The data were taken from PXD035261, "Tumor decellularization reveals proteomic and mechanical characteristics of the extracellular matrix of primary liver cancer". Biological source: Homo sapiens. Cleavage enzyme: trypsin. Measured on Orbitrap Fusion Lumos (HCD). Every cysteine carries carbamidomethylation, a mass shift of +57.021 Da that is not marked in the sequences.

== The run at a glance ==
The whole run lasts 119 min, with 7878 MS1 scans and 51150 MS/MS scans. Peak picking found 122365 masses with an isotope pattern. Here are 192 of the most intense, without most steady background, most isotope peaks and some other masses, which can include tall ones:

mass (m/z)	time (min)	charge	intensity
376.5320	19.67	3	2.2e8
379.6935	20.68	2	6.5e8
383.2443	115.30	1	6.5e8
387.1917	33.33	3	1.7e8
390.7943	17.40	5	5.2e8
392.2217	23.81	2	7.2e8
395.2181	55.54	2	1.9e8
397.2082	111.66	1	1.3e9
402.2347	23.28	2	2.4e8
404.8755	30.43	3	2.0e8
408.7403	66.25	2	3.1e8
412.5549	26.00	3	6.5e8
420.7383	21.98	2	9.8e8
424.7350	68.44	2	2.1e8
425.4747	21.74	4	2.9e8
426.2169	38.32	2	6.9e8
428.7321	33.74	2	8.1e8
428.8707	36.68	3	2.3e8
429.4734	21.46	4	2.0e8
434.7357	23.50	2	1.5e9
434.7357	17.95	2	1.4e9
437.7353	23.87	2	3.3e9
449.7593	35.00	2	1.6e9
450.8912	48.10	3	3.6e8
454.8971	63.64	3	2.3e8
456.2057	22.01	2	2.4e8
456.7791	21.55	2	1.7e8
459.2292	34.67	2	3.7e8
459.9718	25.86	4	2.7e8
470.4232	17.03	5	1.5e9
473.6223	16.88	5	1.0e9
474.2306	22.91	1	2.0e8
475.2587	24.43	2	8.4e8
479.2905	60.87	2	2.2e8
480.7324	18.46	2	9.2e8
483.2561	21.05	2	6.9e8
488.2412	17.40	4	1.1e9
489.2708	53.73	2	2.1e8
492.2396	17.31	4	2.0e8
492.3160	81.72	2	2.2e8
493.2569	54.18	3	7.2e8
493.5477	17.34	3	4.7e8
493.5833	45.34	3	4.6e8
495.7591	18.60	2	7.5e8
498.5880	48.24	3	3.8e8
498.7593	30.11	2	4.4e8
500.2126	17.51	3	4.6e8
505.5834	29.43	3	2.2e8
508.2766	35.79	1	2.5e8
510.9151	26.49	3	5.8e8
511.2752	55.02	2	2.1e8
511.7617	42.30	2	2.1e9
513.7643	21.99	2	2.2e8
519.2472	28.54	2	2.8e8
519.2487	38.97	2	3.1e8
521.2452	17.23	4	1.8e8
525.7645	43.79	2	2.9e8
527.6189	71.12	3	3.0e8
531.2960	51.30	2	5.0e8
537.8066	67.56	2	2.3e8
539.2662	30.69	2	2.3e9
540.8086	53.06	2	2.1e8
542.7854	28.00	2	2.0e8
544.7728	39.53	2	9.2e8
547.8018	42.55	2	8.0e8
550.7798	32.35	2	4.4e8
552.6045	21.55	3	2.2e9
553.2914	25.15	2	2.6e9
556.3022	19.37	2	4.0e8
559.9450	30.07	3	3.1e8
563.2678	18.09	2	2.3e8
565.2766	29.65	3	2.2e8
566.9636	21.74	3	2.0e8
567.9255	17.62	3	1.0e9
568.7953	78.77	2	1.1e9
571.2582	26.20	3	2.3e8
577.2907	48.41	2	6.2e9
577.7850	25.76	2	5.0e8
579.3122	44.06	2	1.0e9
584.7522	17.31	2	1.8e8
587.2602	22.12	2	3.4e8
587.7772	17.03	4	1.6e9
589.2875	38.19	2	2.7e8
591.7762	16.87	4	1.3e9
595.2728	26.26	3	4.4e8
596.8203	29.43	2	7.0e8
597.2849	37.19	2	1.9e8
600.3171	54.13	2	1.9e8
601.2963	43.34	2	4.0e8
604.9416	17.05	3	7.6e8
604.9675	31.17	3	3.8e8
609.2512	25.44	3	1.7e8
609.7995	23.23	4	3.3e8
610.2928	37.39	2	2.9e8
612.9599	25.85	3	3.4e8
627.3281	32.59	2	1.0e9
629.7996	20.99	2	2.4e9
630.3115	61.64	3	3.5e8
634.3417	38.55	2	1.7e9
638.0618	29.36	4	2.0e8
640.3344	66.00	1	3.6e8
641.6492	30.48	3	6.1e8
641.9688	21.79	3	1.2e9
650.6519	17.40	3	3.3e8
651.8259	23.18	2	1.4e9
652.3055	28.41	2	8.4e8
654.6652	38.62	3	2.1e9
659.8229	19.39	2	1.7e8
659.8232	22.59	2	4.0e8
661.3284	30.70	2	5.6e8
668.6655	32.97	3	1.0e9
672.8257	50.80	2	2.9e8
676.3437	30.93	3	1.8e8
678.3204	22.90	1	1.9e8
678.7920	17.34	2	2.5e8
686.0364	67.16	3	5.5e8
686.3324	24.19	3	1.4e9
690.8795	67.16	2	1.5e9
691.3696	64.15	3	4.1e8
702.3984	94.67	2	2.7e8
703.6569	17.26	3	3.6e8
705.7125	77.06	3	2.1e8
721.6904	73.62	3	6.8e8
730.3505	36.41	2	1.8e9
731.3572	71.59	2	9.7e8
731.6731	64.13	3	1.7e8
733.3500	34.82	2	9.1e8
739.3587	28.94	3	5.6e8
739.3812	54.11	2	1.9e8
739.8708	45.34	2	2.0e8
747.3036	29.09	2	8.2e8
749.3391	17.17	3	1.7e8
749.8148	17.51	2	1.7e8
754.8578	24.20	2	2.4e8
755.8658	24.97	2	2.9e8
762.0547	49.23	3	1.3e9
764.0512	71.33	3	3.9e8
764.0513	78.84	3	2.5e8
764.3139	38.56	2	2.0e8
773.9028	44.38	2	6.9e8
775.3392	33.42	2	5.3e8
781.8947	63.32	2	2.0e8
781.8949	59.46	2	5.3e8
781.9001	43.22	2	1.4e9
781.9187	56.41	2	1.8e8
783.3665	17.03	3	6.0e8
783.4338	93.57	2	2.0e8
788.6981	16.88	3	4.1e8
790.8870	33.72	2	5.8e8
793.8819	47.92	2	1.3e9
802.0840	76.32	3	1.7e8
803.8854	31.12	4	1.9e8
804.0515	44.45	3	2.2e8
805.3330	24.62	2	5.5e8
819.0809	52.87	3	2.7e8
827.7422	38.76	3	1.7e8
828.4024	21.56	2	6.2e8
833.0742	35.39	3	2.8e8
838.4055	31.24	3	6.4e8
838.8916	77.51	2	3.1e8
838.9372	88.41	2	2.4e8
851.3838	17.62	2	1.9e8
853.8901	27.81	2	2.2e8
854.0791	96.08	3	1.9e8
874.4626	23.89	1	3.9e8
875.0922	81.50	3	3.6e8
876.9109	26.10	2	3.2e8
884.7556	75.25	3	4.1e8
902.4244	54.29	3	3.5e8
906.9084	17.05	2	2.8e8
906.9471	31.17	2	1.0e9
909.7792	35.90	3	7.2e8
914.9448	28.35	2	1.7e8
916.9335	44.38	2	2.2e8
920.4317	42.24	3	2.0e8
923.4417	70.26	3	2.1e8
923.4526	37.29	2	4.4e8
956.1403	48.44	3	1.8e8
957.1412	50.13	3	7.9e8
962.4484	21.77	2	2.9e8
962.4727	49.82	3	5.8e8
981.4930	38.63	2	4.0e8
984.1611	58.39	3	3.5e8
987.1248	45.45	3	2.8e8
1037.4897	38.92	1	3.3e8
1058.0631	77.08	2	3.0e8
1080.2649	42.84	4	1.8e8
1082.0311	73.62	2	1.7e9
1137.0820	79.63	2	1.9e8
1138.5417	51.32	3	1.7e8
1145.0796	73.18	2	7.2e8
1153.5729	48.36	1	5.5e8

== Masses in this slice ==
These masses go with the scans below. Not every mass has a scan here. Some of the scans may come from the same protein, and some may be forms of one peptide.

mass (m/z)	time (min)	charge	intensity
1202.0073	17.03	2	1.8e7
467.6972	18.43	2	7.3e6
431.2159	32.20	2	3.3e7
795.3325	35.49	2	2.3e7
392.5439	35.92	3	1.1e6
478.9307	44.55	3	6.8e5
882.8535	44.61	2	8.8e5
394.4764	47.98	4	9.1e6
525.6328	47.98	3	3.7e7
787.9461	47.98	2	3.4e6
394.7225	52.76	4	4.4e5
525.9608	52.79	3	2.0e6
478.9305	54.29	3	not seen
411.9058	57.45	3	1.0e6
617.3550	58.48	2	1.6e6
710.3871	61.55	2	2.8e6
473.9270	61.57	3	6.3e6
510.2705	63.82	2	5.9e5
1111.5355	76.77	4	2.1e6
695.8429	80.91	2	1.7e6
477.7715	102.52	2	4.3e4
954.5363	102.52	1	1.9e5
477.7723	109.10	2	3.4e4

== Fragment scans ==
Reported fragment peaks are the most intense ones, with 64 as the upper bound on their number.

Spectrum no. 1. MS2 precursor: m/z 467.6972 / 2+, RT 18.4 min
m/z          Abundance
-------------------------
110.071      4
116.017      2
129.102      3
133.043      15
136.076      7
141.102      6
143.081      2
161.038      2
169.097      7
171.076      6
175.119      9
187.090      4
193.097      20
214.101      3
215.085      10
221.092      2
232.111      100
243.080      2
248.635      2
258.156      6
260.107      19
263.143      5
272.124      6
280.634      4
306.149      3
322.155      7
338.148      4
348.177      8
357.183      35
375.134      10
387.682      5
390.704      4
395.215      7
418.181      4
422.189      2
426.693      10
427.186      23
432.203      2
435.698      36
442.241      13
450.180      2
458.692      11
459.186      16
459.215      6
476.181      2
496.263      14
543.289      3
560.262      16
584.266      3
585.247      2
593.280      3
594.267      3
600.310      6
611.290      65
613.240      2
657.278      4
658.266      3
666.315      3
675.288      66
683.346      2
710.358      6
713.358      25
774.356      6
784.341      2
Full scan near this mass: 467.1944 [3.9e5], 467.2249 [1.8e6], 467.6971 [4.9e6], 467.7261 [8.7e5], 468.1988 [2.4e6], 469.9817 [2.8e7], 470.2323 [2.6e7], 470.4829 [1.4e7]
Candidates: {"CVDTHM[+15.9949]R": "secure, 99%"}
From: Fibrillin-1 (FBN1, P35555) (or a close relative)
Explained peaks: 232.111 = a2 | 675.288 = y5 | 611.290 = y5-CH4SO | 435.698 = precursor-CH4SO++ | 260.107 = b2 | 560.262 = y4 | 459.186 = precursor-NH3++ | 133.043 = a1 | 496.263 = y4-CH4SO | 458.692 = precursor-H2O++ | 375.134 = b3 | 175.119 = y1 | 322.155 = y2 | 395.215 = y3-CH4SO | 710.358 = y6-CH4SO | 459.215 = y3 | 774.356 = y6 | 258.156 = y2-CH4SO | 272.124 = y4-NH3++ | 387.682 = y6++ | 338.148 = y5++ | 657.278 = y5-H2O | 280.634 = y4++ | 110.071 = imm(H) | 658.266 = y5-NH3 | 306.149 = y5-CH4SO++ | 613.240 = b5 | 585.247 = a5 | 248.635 = y4-CH4SO++ | 476.181 = b4

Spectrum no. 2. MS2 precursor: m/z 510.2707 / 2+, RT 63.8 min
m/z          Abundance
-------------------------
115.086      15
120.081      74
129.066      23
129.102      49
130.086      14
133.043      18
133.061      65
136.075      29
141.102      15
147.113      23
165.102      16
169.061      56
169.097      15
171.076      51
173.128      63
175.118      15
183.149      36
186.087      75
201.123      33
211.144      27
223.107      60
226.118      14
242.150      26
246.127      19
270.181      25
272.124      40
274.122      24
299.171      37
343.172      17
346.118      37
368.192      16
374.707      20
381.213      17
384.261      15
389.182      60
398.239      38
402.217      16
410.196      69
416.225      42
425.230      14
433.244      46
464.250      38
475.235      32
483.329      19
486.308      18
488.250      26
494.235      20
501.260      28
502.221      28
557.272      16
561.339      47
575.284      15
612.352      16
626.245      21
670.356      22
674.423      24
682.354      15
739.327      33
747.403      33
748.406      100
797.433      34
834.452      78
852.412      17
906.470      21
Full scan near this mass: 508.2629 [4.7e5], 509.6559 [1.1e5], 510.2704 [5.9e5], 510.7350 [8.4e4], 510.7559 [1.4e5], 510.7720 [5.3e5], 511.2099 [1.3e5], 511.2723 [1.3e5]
Candidates: {"GQCIKPLFG": "secure, 99%"}
From: Fibrillin-1 (FBN1, P35555)
Explained peaks: 834.452 = y7 | 186.087 = b2 | 120.081 = imm(F) | 223.107 = y2 | 169.061 = b2-NH3 | 561.339 = y5 | 433.244 = y4 | 346.118 = b3 | 797.433 = b7 | 501.260 = precursor-H2O++ | 674.423 = y6 | 133.043 = imm(C(cam)) | 486.308 = internal-KPLF | 402.217 = internal-CIK

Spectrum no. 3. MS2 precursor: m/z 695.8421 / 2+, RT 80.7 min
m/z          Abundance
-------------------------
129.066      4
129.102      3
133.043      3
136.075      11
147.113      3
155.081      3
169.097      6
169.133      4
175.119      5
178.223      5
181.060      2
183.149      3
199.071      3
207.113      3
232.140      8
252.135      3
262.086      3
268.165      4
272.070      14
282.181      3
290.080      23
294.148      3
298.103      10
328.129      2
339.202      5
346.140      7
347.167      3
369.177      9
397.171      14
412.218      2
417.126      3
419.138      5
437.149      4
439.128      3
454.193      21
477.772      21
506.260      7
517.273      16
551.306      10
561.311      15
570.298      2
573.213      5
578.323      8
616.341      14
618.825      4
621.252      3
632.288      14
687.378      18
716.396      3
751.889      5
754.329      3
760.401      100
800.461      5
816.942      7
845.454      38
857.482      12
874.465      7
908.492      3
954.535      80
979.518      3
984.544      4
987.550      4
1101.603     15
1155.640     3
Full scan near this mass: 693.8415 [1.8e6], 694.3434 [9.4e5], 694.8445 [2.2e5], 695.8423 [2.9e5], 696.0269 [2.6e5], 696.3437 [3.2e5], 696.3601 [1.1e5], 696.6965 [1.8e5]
Candidates: {"ECFPGLAVGLDGR": "secure, 99%"}
From: Fibrillin-1 (FBN1, P35555)
Explained peaks: 954.535 = y10 | 290.080 = b2 | 477.772 = y10++ | 687.378 = y7 | 517.273 = y5 | 1101.603 = y11 | 272.070 = b2-H2O | 616.341 = y6 | 857.482 = y9 | 551.306 = y11++ | 232.140 = y2 | 339.202 = internal-PGLA | 419.138 = b3-H2O | 573.213 = b5-H2O | 175.119 = y1 | 800.461 = y8 | 437.149 = b3 | 268.165 = internal-PGL | 155.081 = internal-PG | 133.043 = imm(C(cam)) | 262.086 = a2 | 347.167 = y3

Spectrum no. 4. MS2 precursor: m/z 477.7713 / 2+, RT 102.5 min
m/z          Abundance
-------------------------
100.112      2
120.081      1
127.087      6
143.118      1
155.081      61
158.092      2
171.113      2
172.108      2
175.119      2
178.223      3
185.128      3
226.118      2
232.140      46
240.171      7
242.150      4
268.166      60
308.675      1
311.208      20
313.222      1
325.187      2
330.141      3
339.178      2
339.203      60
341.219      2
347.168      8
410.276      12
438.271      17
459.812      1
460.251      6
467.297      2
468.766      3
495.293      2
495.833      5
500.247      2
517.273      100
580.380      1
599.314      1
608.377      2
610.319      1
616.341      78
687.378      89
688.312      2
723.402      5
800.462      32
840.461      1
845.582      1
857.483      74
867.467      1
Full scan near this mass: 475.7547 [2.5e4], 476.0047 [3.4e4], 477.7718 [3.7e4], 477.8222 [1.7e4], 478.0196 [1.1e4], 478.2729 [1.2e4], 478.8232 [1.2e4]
Relative to scan 3, the neutral mass is about 436.14 Da lighter. Recurring here: scan 3's y1, y2, y3, y5, y6, y7, y8 and y9.
Candidates: {"PGLAVGLDGR": "secure, 99%"}
From: Fibrillin-1 (FBN1, P35555)
Explained peaks: 517.273 = y5 | 687.378 = y7 | 616.341 = y6 | 857.483 = y9 | 155.081 = b2 | 339.203 = b4 | 268.166 = b3 | 232.140 = y2 | 800.462 = y8 | 311.208 = a4 | 438.271 = b5 | 410.276 = a5 | 347.168 = y3 | 240.171 = a3 | 127.087 = a2 | 460.251 = y4 | 723.402 = b8 | 242.150 = internal-GLA | 468.766 = precursor-H2O++ | 185.128 = internal-LA | 330.141 = y3-NH3 | 495.293 = b6 | 467.297 = a6 | 175.119 = y1 | 171.113 = internal-GL | 608.377 = b7 | 500.247 = y5-NH3 | 341.219 = internal-GLAV | 158.092 = y1-NH3 | 580.380 = a7 | 840.461 = y9-NH3 | 599.314 = y6-NH3 | 308.675 = y6++ | 143.118 = internal-GL-CO

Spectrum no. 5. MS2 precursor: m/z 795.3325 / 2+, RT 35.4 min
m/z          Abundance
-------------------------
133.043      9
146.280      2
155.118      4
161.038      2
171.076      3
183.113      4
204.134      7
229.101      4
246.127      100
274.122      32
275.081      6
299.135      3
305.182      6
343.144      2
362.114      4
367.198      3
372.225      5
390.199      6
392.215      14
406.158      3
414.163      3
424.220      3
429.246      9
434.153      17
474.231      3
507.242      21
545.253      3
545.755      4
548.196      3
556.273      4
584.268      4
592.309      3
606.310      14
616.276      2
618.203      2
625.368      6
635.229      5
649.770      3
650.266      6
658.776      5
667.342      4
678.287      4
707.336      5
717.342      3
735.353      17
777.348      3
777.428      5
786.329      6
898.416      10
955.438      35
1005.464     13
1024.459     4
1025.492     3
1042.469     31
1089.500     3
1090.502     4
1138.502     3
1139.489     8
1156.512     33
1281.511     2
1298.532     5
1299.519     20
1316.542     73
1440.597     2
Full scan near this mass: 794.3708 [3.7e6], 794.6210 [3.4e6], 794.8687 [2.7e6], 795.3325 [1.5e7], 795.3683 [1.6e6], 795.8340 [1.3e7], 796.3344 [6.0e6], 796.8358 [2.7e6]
Candidates: {"CICNSGYEVDSTGK": "secure, 99%"}
From: Fibrillin-1 (FBN1, P35555)
Explained peaks: 246.127 = a2 | 1316.542 = y12 | 955.438 = y9 | 1156.512 = y11 | 274.122 = b2 | 1042.469 = y10 | 507.242 = y5 | 1299.519 = y12-NH3 | 434.153 = b3 | 735.353 = y7 | 392.215 = y4 | 606.310 = y6 | 898.416 = y8 | 133.043 = a1 | 1139.489 = y11-NH3 | 204.134 = y2 | 786.329 = precursor-H2O++ | 275.081 = internal-CN | 650.266 = y12-NH3++ | 305.182 = y3 | 1298.532 = y12-H2O | 658.776 = y12++ | 635.229 = b5 | 362.114 = internal-CNS | 1024.459 = y10-H2O | 406.158 = a3 | 548.196 = b4 | 649.770 = y12-H2O++ | 1138.502 = y11-H2O | 717.342 = y7-H2O | 618.203 = b5-NH3

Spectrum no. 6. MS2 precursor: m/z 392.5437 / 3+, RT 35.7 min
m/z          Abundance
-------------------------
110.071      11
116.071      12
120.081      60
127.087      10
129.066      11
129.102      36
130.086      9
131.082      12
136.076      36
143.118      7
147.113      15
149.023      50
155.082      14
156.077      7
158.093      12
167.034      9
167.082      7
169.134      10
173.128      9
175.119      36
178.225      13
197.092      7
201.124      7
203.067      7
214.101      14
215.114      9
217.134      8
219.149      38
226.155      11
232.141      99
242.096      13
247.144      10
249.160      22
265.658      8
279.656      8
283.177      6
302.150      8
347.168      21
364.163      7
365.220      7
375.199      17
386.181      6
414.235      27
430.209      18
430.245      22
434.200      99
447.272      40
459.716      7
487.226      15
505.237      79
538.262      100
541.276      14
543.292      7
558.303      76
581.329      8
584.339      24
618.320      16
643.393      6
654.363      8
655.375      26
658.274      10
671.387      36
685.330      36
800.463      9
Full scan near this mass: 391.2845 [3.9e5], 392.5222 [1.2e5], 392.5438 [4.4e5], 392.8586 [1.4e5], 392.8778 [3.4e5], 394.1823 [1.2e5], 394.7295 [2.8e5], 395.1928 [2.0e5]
Candidates: {"KPGFQLASDGR": "secure, 99%"}
From: Fibrillin-1 (FBN1, P35555)
Explained peaks: 434.200 = y4 | 232.141 = y2 | 505.237 = y5 | 558.303 = b5 | 120.081 = imm(F) | 671.387 = b6 | 175.119 = y1 | 430.245 = b4 | 347.168 = y3 | 430.209 = internal-PGFQ | 618.320 = y6 | 487.226 = y5-H2O | 541.276 = b5-NH3 | 155.082 = internal-PG | 158.093 = y1-NH3 | 226.155 = b2 | 127.087 = internal-PG-CO | 215.114 = y2-NH3 | 654.363 = b6-NH3 | 302.150 = internal-PGF | 279.656 = b5++ | 203.067 = internal-SD | 543.292 = internal-PGFQL | 643.393 = a6 | 283.177 = b3

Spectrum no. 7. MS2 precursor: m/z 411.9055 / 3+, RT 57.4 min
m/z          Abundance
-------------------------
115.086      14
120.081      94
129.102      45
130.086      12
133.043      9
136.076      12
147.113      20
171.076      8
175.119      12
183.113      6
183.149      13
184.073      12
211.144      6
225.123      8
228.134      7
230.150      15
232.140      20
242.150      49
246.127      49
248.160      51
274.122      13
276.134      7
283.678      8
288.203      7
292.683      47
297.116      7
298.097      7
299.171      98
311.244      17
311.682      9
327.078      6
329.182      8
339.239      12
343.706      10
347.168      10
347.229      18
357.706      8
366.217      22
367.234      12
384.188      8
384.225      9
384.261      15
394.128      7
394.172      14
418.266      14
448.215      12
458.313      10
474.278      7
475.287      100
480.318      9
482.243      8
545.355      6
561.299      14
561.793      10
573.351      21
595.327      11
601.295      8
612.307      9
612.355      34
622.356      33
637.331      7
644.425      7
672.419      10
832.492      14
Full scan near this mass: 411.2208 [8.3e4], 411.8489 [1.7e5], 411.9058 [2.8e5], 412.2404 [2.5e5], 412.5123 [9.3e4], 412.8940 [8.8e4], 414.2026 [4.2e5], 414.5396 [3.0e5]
Candidates: {"CIKPLFGAVTK": "secure, 99%"}
From: Fibrillin-1 (FBN1, P35555)
Explained peaks: 475.287 = y5 | 120.081 = imm(F) | 248.160 = y2 | 246.127 = a2 | 129.102 = y1-H2O | 612.355 = b5 | 622.356 = y6 | 147.113 = y1 | 347.229 = y3 | 230.150 = y2-H2O | 832.492 = y8 | 418.266 = y4 | 183.149 = internal-PL-CO | 274.122 = b2 | 339.239 = internal-IKP | 130.086 = y1-NH3 | 595.327 = b5-NH3 | 133.043 = a1 | 311.682 = y6++ | 329.182 = internal-GAVT | 482.243 = b4-NH3 | 276.134 = internal-FGA | 228.134 = internal-GAV | 211.144 = internal-PL

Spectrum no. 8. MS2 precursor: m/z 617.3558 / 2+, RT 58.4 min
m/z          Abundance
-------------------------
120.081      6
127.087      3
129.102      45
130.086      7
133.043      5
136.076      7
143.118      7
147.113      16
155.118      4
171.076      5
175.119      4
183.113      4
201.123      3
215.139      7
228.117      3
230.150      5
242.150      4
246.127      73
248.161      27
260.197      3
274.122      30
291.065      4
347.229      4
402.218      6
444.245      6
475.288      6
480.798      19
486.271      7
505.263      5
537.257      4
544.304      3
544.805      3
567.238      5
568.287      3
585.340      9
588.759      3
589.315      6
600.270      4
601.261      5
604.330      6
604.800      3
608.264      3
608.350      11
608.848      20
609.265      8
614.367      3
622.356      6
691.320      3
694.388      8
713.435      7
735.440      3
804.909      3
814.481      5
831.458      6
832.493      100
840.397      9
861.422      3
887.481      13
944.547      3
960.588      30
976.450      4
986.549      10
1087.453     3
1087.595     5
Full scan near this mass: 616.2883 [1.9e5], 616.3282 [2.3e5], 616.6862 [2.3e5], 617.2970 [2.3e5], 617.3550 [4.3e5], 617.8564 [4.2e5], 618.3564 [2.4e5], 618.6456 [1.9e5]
The same neutral mass as scan 7, at another charge. The peaks in common include scan 7's b2, y1, y2, y3, y5, y6 and y8.
Candidates: {"CIKPLFGAVTK": "secure, 99%"}
From: Fibrillin-1 (FBN1, P35555)
Explained peaks: 832.493 = y8 | 246.127 = a2 | 129.102 = y1-H2O | 960.588 = y9 | 274.122 = b2 | 248.161 = y2 | 608.848 = precursor-NH3++ | 480.798 = y9++ | 147.113 = y1 | 887.481 = b8 | 608.350 = precursor-H2O++ | 986.549 = b9 | 585.340 = internal-PLFGAV | 486.271 = internal-PLFGA | 130.086 = y1-NH3 | 475.288 = y5 | 120.081 = imm(F) | 402.218 = b3 | 622.356 = y6 | 444.245 = b8++ | 230.150 = y2-H2O | 133.043 = a1 | 814.481 = y8-H2O | 1087.595 = b10 | 347.229 = y3 | 183.113 = internal-VT-H2O | 735.440 = y7 | 544.805 = b10++ iso1 | 201.123 = internal-VT | 544.304 = b10++

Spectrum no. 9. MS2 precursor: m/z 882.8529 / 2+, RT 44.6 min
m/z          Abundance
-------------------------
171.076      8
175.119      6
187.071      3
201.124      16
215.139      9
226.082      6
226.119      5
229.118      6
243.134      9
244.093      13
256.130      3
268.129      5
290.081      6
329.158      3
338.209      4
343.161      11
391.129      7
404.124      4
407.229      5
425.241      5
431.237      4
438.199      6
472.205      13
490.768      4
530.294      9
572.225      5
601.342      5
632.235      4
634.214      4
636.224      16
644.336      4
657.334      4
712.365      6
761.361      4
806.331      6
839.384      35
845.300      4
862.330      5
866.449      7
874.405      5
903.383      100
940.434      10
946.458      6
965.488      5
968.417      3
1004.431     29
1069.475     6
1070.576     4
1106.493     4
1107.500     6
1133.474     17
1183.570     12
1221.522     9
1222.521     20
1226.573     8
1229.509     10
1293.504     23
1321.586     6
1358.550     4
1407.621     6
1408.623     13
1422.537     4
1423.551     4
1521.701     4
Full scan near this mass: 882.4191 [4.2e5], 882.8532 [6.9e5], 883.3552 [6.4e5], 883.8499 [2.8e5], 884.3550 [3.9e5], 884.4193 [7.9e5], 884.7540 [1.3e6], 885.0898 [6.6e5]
Candidates: {"DINECETPGICM[+15.9949]N[-17.0265]GR": "favoured, 75%"}
From: Fibrillin-1 (FBN1, P35555), if the peptide is right
Explained peaks: 903.383 = y8 | 839.384 = y8-CH4SO | 1004.431 = y9 | 1293.504 = y11 | 1133.474 = y10 | 636.224 = y5 | 201.124 = a2 | 472.205 = b4 | 244.093 = internal-NE | 343.161 = b3 | 940.434 = y9-CH4SO | 1229.509 = y11-CH4SO | 391.129 = internal-CET | 290.081 = internal-EC | 175.119 = y1 | 1069.475 = y10-CH4SO | 229.118 = b2 | 226.082 = internal-NE-H2O | 806.331 = y7 | 862.330 = b7 | 572.225 = y5-CH4SO | 845.300 = b7-NH3 | 1358.550 = y12-CH4SO | 1423.551 = y12 iso1 | 404.124 = internal-NEC | 1422.537 = y12 | 632.235 = b5 | 256.130 = internal-TPG | 329.158 = y3

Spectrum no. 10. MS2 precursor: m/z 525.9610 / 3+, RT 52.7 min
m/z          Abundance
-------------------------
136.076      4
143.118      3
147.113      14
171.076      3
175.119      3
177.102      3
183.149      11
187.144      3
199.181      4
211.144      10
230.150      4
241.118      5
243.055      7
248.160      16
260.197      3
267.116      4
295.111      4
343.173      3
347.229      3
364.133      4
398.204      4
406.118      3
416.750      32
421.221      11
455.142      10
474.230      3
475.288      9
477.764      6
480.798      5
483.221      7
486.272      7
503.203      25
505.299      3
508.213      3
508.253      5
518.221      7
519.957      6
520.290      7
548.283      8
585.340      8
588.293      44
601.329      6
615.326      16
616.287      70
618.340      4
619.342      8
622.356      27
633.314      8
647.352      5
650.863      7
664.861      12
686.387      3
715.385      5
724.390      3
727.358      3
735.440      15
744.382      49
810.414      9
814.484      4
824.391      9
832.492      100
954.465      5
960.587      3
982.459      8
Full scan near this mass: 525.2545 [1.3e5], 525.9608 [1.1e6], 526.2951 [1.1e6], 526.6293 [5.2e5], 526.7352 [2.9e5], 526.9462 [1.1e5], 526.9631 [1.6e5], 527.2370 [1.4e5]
Compared with scan 8, the neutral mass is about 342.16 Da heavier. The peaks in common include scan 8's y2, y3, y5, y6, y7, y8, y9 and y9++. Shifted by that mass, divided by the ion's charge: scan 8's b2 to 616.287 (b5 here), b3 to 744.382 (b6 here), b8++ to 615.326 (b11++ here), b10++ to 715.385 (b13++ here).
Candidates: {"RGQ[+0.9840]CIKPLFGAVTK": "secure, 98%"}
From: Fibrillin-1 (FBN1, P35555)
Explained peaks: 832.492 = y8 | 616.287 = b5 | 744.382 = b6 | 588.293 = a5 | 416.750 = y8++ | 622.356 = y6 | 503.203 = b4 | 248.160 = y2 | 615.326 = b11++ | 735.440 = y7 | 147.113 = y1 | 664.861 = b12++ | 183.149 = internal-PL-CO | 421.221 = b7++ | 211.144 = internal-PL | 475.288 = y5 | 585.340 = internal-PLFGAV | 486.272 = internal-PLFGA | 520.290 = precursor-NH3+++ | 519.957 = precursor-H2O+++ | 477.764 = b8++ | 480.798 = y9++ | 715.385 = b13++ | 814.484 = y8-H2O | 230.150 = y2-H2O | 347.229 = y3 | 960.587 = y9 | 343.173 = b3 | 727.358 = b6-NH3

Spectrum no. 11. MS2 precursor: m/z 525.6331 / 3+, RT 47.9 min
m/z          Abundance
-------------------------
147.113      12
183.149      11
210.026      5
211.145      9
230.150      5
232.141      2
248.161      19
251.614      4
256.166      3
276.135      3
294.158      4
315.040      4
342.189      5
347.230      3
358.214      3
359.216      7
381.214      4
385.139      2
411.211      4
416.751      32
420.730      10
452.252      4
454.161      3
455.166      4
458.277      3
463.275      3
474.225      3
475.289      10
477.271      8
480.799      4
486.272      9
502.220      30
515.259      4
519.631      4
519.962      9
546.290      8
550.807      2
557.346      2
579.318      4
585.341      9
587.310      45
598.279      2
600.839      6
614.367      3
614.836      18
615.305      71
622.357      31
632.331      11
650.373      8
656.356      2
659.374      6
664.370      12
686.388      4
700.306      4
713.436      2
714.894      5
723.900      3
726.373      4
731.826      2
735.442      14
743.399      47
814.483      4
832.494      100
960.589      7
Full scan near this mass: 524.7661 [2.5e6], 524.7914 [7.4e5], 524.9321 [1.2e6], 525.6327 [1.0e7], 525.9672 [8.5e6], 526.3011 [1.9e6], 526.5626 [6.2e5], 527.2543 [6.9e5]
Compared with scan 10, this peptide measures about 0.98 Da lighter. Shared peaks include scan 10's y3, y5, y6, y7, y8, y8++, y9 and y9++. Shifted by that mass, divided by the ion's charge: scan 10's b3 to 342.189, b4 to 502.220, b5 to 615.305, b6 to 743.399, b7++ to 420.730.
Candidates: {"RGQCIKPLFGAVTK": "secure, 99%"}
From: Fibrillin-1 (FBN1, P35555)
Explained peaks: 832.494 = y8 | 615.305 = b5 | 743.399 = b6 | 587.310 = a5 | 416.751 = y8++ | 622.357 = y6 | 502.220 = b4 | 248.161 = y2 | 614.836 = b11++ | 735.442 = y7 | 664.370 = b12++ | 147.113 = y1 | 183.149 = internal-PL-CO | 475.289 = y5 | 420.730 = b7++ | 585.341 = internal-PLFGAV | 211.145 = internal-PL | 486.272 = internal-PLFGA | 519.962 = precursor-NH3+++ | 477.271 = b8++ | 359.216 = y7-H2O++ | 960.589 = y9 | 342.189 = b3 | 230.150 = y2-H2O | 714.894 = b13++ | 519.631 = precursor-H2O+++ | 814.483 = y8-H2O | 480.799 = y9++ | 579.318 = b10++ | 251.614 = b4++ | 726.373 = b6-NH3 | 276.135 = internal-FGA | 347.230 = y3 | 358.214 = internal-PLF | 474.225 = a4 | 550.807 = b9++ | 598.279 = b5-NH3

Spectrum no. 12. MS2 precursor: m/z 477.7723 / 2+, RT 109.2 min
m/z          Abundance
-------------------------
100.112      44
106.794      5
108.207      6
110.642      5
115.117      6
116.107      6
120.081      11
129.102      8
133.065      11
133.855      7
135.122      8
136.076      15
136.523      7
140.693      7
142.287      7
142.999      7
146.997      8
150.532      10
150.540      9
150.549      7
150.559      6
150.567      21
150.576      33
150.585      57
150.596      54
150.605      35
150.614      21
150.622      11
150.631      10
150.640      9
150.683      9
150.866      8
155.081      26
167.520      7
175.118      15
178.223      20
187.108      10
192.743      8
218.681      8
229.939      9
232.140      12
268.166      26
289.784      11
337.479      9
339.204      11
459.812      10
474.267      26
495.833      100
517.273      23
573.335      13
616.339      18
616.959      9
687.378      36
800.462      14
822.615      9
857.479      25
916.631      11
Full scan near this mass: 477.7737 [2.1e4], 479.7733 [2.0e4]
Same precursor as scan 4, but 7 min later. Shared peaks include that scan's b4, y1, y2, y5, y6, y7, y8 and y9.
Candidates: {"PGLAVGLDGR": "secure, 99%"}
From: Fibrillin-1 (FBN1, P35555)
Explained peaks: 687.378 = y7 | 155.081 = b2 | 268.166 = b3 | 857.479 = y9 | 517.273 = y5 | 616.339 = y6 | 175.118 = y1 | 800.462 = y8 | 232.140 = y2 | 339.204 = b4

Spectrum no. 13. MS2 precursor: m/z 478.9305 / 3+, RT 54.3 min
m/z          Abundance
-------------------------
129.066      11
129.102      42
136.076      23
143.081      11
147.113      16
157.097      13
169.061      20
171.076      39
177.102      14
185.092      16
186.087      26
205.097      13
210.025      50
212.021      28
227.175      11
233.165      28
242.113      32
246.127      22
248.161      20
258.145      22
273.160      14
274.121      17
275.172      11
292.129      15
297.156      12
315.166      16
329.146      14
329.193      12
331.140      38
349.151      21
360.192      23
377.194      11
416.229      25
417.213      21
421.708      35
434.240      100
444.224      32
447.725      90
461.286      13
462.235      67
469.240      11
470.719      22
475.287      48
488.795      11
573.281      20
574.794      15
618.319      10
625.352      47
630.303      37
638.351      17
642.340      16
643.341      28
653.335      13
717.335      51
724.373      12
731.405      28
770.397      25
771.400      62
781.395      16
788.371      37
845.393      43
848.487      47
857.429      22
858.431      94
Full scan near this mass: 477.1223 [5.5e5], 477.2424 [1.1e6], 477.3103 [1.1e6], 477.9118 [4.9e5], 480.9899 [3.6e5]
Candidates: no confident match

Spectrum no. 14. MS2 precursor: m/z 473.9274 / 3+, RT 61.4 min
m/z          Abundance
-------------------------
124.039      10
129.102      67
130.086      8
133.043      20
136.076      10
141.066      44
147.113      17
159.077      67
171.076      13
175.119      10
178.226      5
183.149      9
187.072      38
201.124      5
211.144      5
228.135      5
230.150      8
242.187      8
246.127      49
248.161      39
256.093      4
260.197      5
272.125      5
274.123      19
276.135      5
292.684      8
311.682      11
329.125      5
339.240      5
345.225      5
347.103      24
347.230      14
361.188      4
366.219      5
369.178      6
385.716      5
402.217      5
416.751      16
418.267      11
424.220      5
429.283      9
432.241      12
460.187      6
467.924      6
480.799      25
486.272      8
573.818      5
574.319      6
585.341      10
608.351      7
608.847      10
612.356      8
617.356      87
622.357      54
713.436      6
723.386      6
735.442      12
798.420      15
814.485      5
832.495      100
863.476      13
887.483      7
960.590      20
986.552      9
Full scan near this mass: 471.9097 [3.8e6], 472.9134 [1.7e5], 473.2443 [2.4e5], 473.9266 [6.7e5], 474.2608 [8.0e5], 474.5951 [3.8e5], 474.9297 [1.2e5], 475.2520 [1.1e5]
Compared with scan 10, this peptide measures about 156.10 Da lighter. Recurring here: that scan's y2, y3, y6, y7, y8, y8++, y9 and y9++. Shifted by that mass: that scan's b3 to 187.072 (b2 here), b4 to 347.103 (b3 here), b5 to 460.187 (b4 here).
Candidates: {"GQ[+0.9840]CIKPLFGAVTK": "secure, 98%"}
From: Fibrillin-1 (FBN1, P35555)
Explained peaks: 832.495 = y8 | 617.356 = y11++ | 129.102 = y1-H2O | 159.077 = a2 | 622.357 = y6 | 246.127 = internal-CI-CO | 248.161 = y2 | 187.072 = b2 | 480.799 = y9++ | 347.103 = b3 | 960.590 = y9 | 133.043 = imm(C(cam)) | 274.123 = internal-CI | 147.113 = y1 | 416.751 = y8++ | 798.420 = b7 | 347.230 = y3 | 735.442 = y7 | 311.682 = y6++ | 418.267 = y4 | 608.847 = y11-NH3++ | 585.341 = internal-PLFGAV | 183.149 = internal-PL-CO | 230.150 = y2-H2O | 130.086 = y1-NH3 | 486.272 = internal-PLFGA | 242.187 = internal-IK | 608.351 = y11-H2O++ | 460.187 = b4 | 467.924 = precursor-H2O+++ | 211.144 = internal-PL | 814.485 = y8-H2O | 339.240 = internal-IKP | 276.135 = internal-FGA | 228.135 = internal-GAV | 201.124 = y4-NH3++ | 402.217 = internal-CIK

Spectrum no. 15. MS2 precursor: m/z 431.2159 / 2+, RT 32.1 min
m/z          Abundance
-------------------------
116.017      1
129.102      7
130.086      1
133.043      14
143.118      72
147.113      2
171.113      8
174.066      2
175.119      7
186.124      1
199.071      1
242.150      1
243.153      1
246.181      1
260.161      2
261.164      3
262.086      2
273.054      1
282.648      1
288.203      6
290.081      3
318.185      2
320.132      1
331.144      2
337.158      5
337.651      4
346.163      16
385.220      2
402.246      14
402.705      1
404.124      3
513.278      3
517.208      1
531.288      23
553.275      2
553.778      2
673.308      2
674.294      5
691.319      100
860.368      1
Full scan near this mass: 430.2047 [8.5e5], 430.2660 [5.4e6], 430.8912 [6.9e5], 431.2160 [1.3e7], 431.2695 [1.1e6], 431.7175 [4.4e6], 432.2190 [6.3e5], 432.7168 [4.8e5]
Candidates: {"GICENLR": "secure, 99%"}
From: Fibrillin-1 (FBN1, P35555) (or a close relative)
Explained peaks: 691.319 = y5 | 143.118 = a2 | 531.288 = y4 | 346.163 = y5++ | 133.043 = imm(C(cam)) | 402.246 = y3 | 171.113 = b2 | 175.119 = y1 | 288.203 = y2 | 337.158 = y5-H2O++ | 674.294 = y5-NH3 | 337.651 = y5-NH3++ | 290.081 = internal-CE | 404.124 = internal-CEN | 513.278 = y4-H2O | 262.086 = internal-CE-CO | 385.220 = y3-NH3 | 673.308 = y5-H2O | 331.144 = b3 | 402.705 = y6++ | 517.208 = internal-ICEN

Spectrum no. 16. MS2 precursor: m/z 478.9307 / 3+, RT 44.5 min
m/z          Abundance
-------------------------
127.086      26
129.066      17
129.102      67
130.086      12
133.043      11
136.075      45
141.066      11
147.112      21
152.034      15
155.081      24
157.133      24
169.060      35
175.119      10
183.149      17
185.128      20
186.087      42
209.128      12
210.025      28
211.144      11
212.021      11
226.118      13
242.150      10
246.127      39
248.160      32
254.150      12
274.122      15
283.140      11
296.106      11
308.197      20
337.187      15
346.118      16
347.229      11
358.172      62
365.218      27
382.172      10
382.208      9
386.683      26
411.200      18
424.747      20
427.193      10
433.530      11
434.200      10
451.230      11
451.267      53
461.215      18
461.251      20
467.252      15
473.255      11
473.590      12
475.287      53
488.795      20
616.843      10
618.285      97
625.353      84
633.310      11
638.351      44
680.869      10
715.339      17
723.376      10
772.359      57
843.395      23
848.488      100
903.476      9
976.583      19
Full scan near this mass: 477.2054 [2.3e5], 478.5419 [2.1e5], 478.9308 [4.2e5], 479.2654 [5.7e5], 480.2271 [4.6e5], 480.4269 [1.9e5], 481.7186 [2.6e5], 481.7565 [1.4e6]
Candidates: no reliable match

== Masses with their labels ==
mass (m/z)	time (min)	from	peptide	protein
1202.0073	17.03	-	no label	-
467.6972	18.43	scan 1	CVDTHM[+15.9949]R	FBN1 (or a close relative)
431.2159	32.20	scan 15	GICENLR	FBN1 (or a close relative)
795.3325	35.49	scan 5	CICNSGYEVDSTGK	FBN1
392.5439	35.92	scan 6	KPGFQLASDGR	FBN1
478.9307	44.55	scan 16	no label	-
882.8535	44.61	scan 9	DINECETPGICM[+15.9949]N[-17.0265]GR (uncertain)	FBN1, if the peptide is right
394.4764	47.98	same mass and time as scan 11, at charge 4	RGQCIKPLFGAVTK	FBN1
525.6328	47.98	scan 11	RGQCIKPLFGAVTK	FBN1
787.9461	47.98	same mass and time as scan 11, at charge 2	RGQCIKPLFGAVTK	FBN1
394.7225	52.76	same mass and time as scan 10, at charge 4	RGQ[+0.9840]CIKPLFGAVTK	FBN1
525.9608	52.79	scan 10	RGQ[+0.9840]CIKPLFGAVTK	FBN1
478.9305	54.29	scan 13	no label	-
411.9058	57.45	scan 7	CIKPLFGAVTK	FBN1
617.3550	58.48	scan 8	CIKPLFGAVTK	FBN1
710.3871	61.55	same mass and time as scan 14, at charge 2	GQ[+0.9840]CIKPLFGAVTK	FBN1
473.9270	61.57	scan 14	GQ[+0.9840]CIKPLFGAVTK	FBN1
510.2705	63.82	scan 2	GQCIKPLFG	FBN1
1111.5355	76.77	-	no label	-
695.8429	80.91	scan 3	ECFPGLAVGLDGR	FBN1
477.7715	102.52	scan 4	PGLAVGLDGR	FBN1
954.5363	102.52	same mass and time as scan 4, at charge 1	PGLAVGLDGR	FBN1
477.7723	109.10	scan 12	PGLAVGLDGR	FBN1

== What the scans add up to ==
- Scans 1, 2, 3, 4, 5, 6, 7, 8, 10, 11, 12, 14 and 15: 10 peptides of Fibrillin-1 (FBN1, P35555). These scans cover residues 599-609, 638-650, 652-658, 667-680, 737-743 and 748-761 of its 2871 residues. 2 of the peptides could also come from a close relative. Scan 9 may belong here too.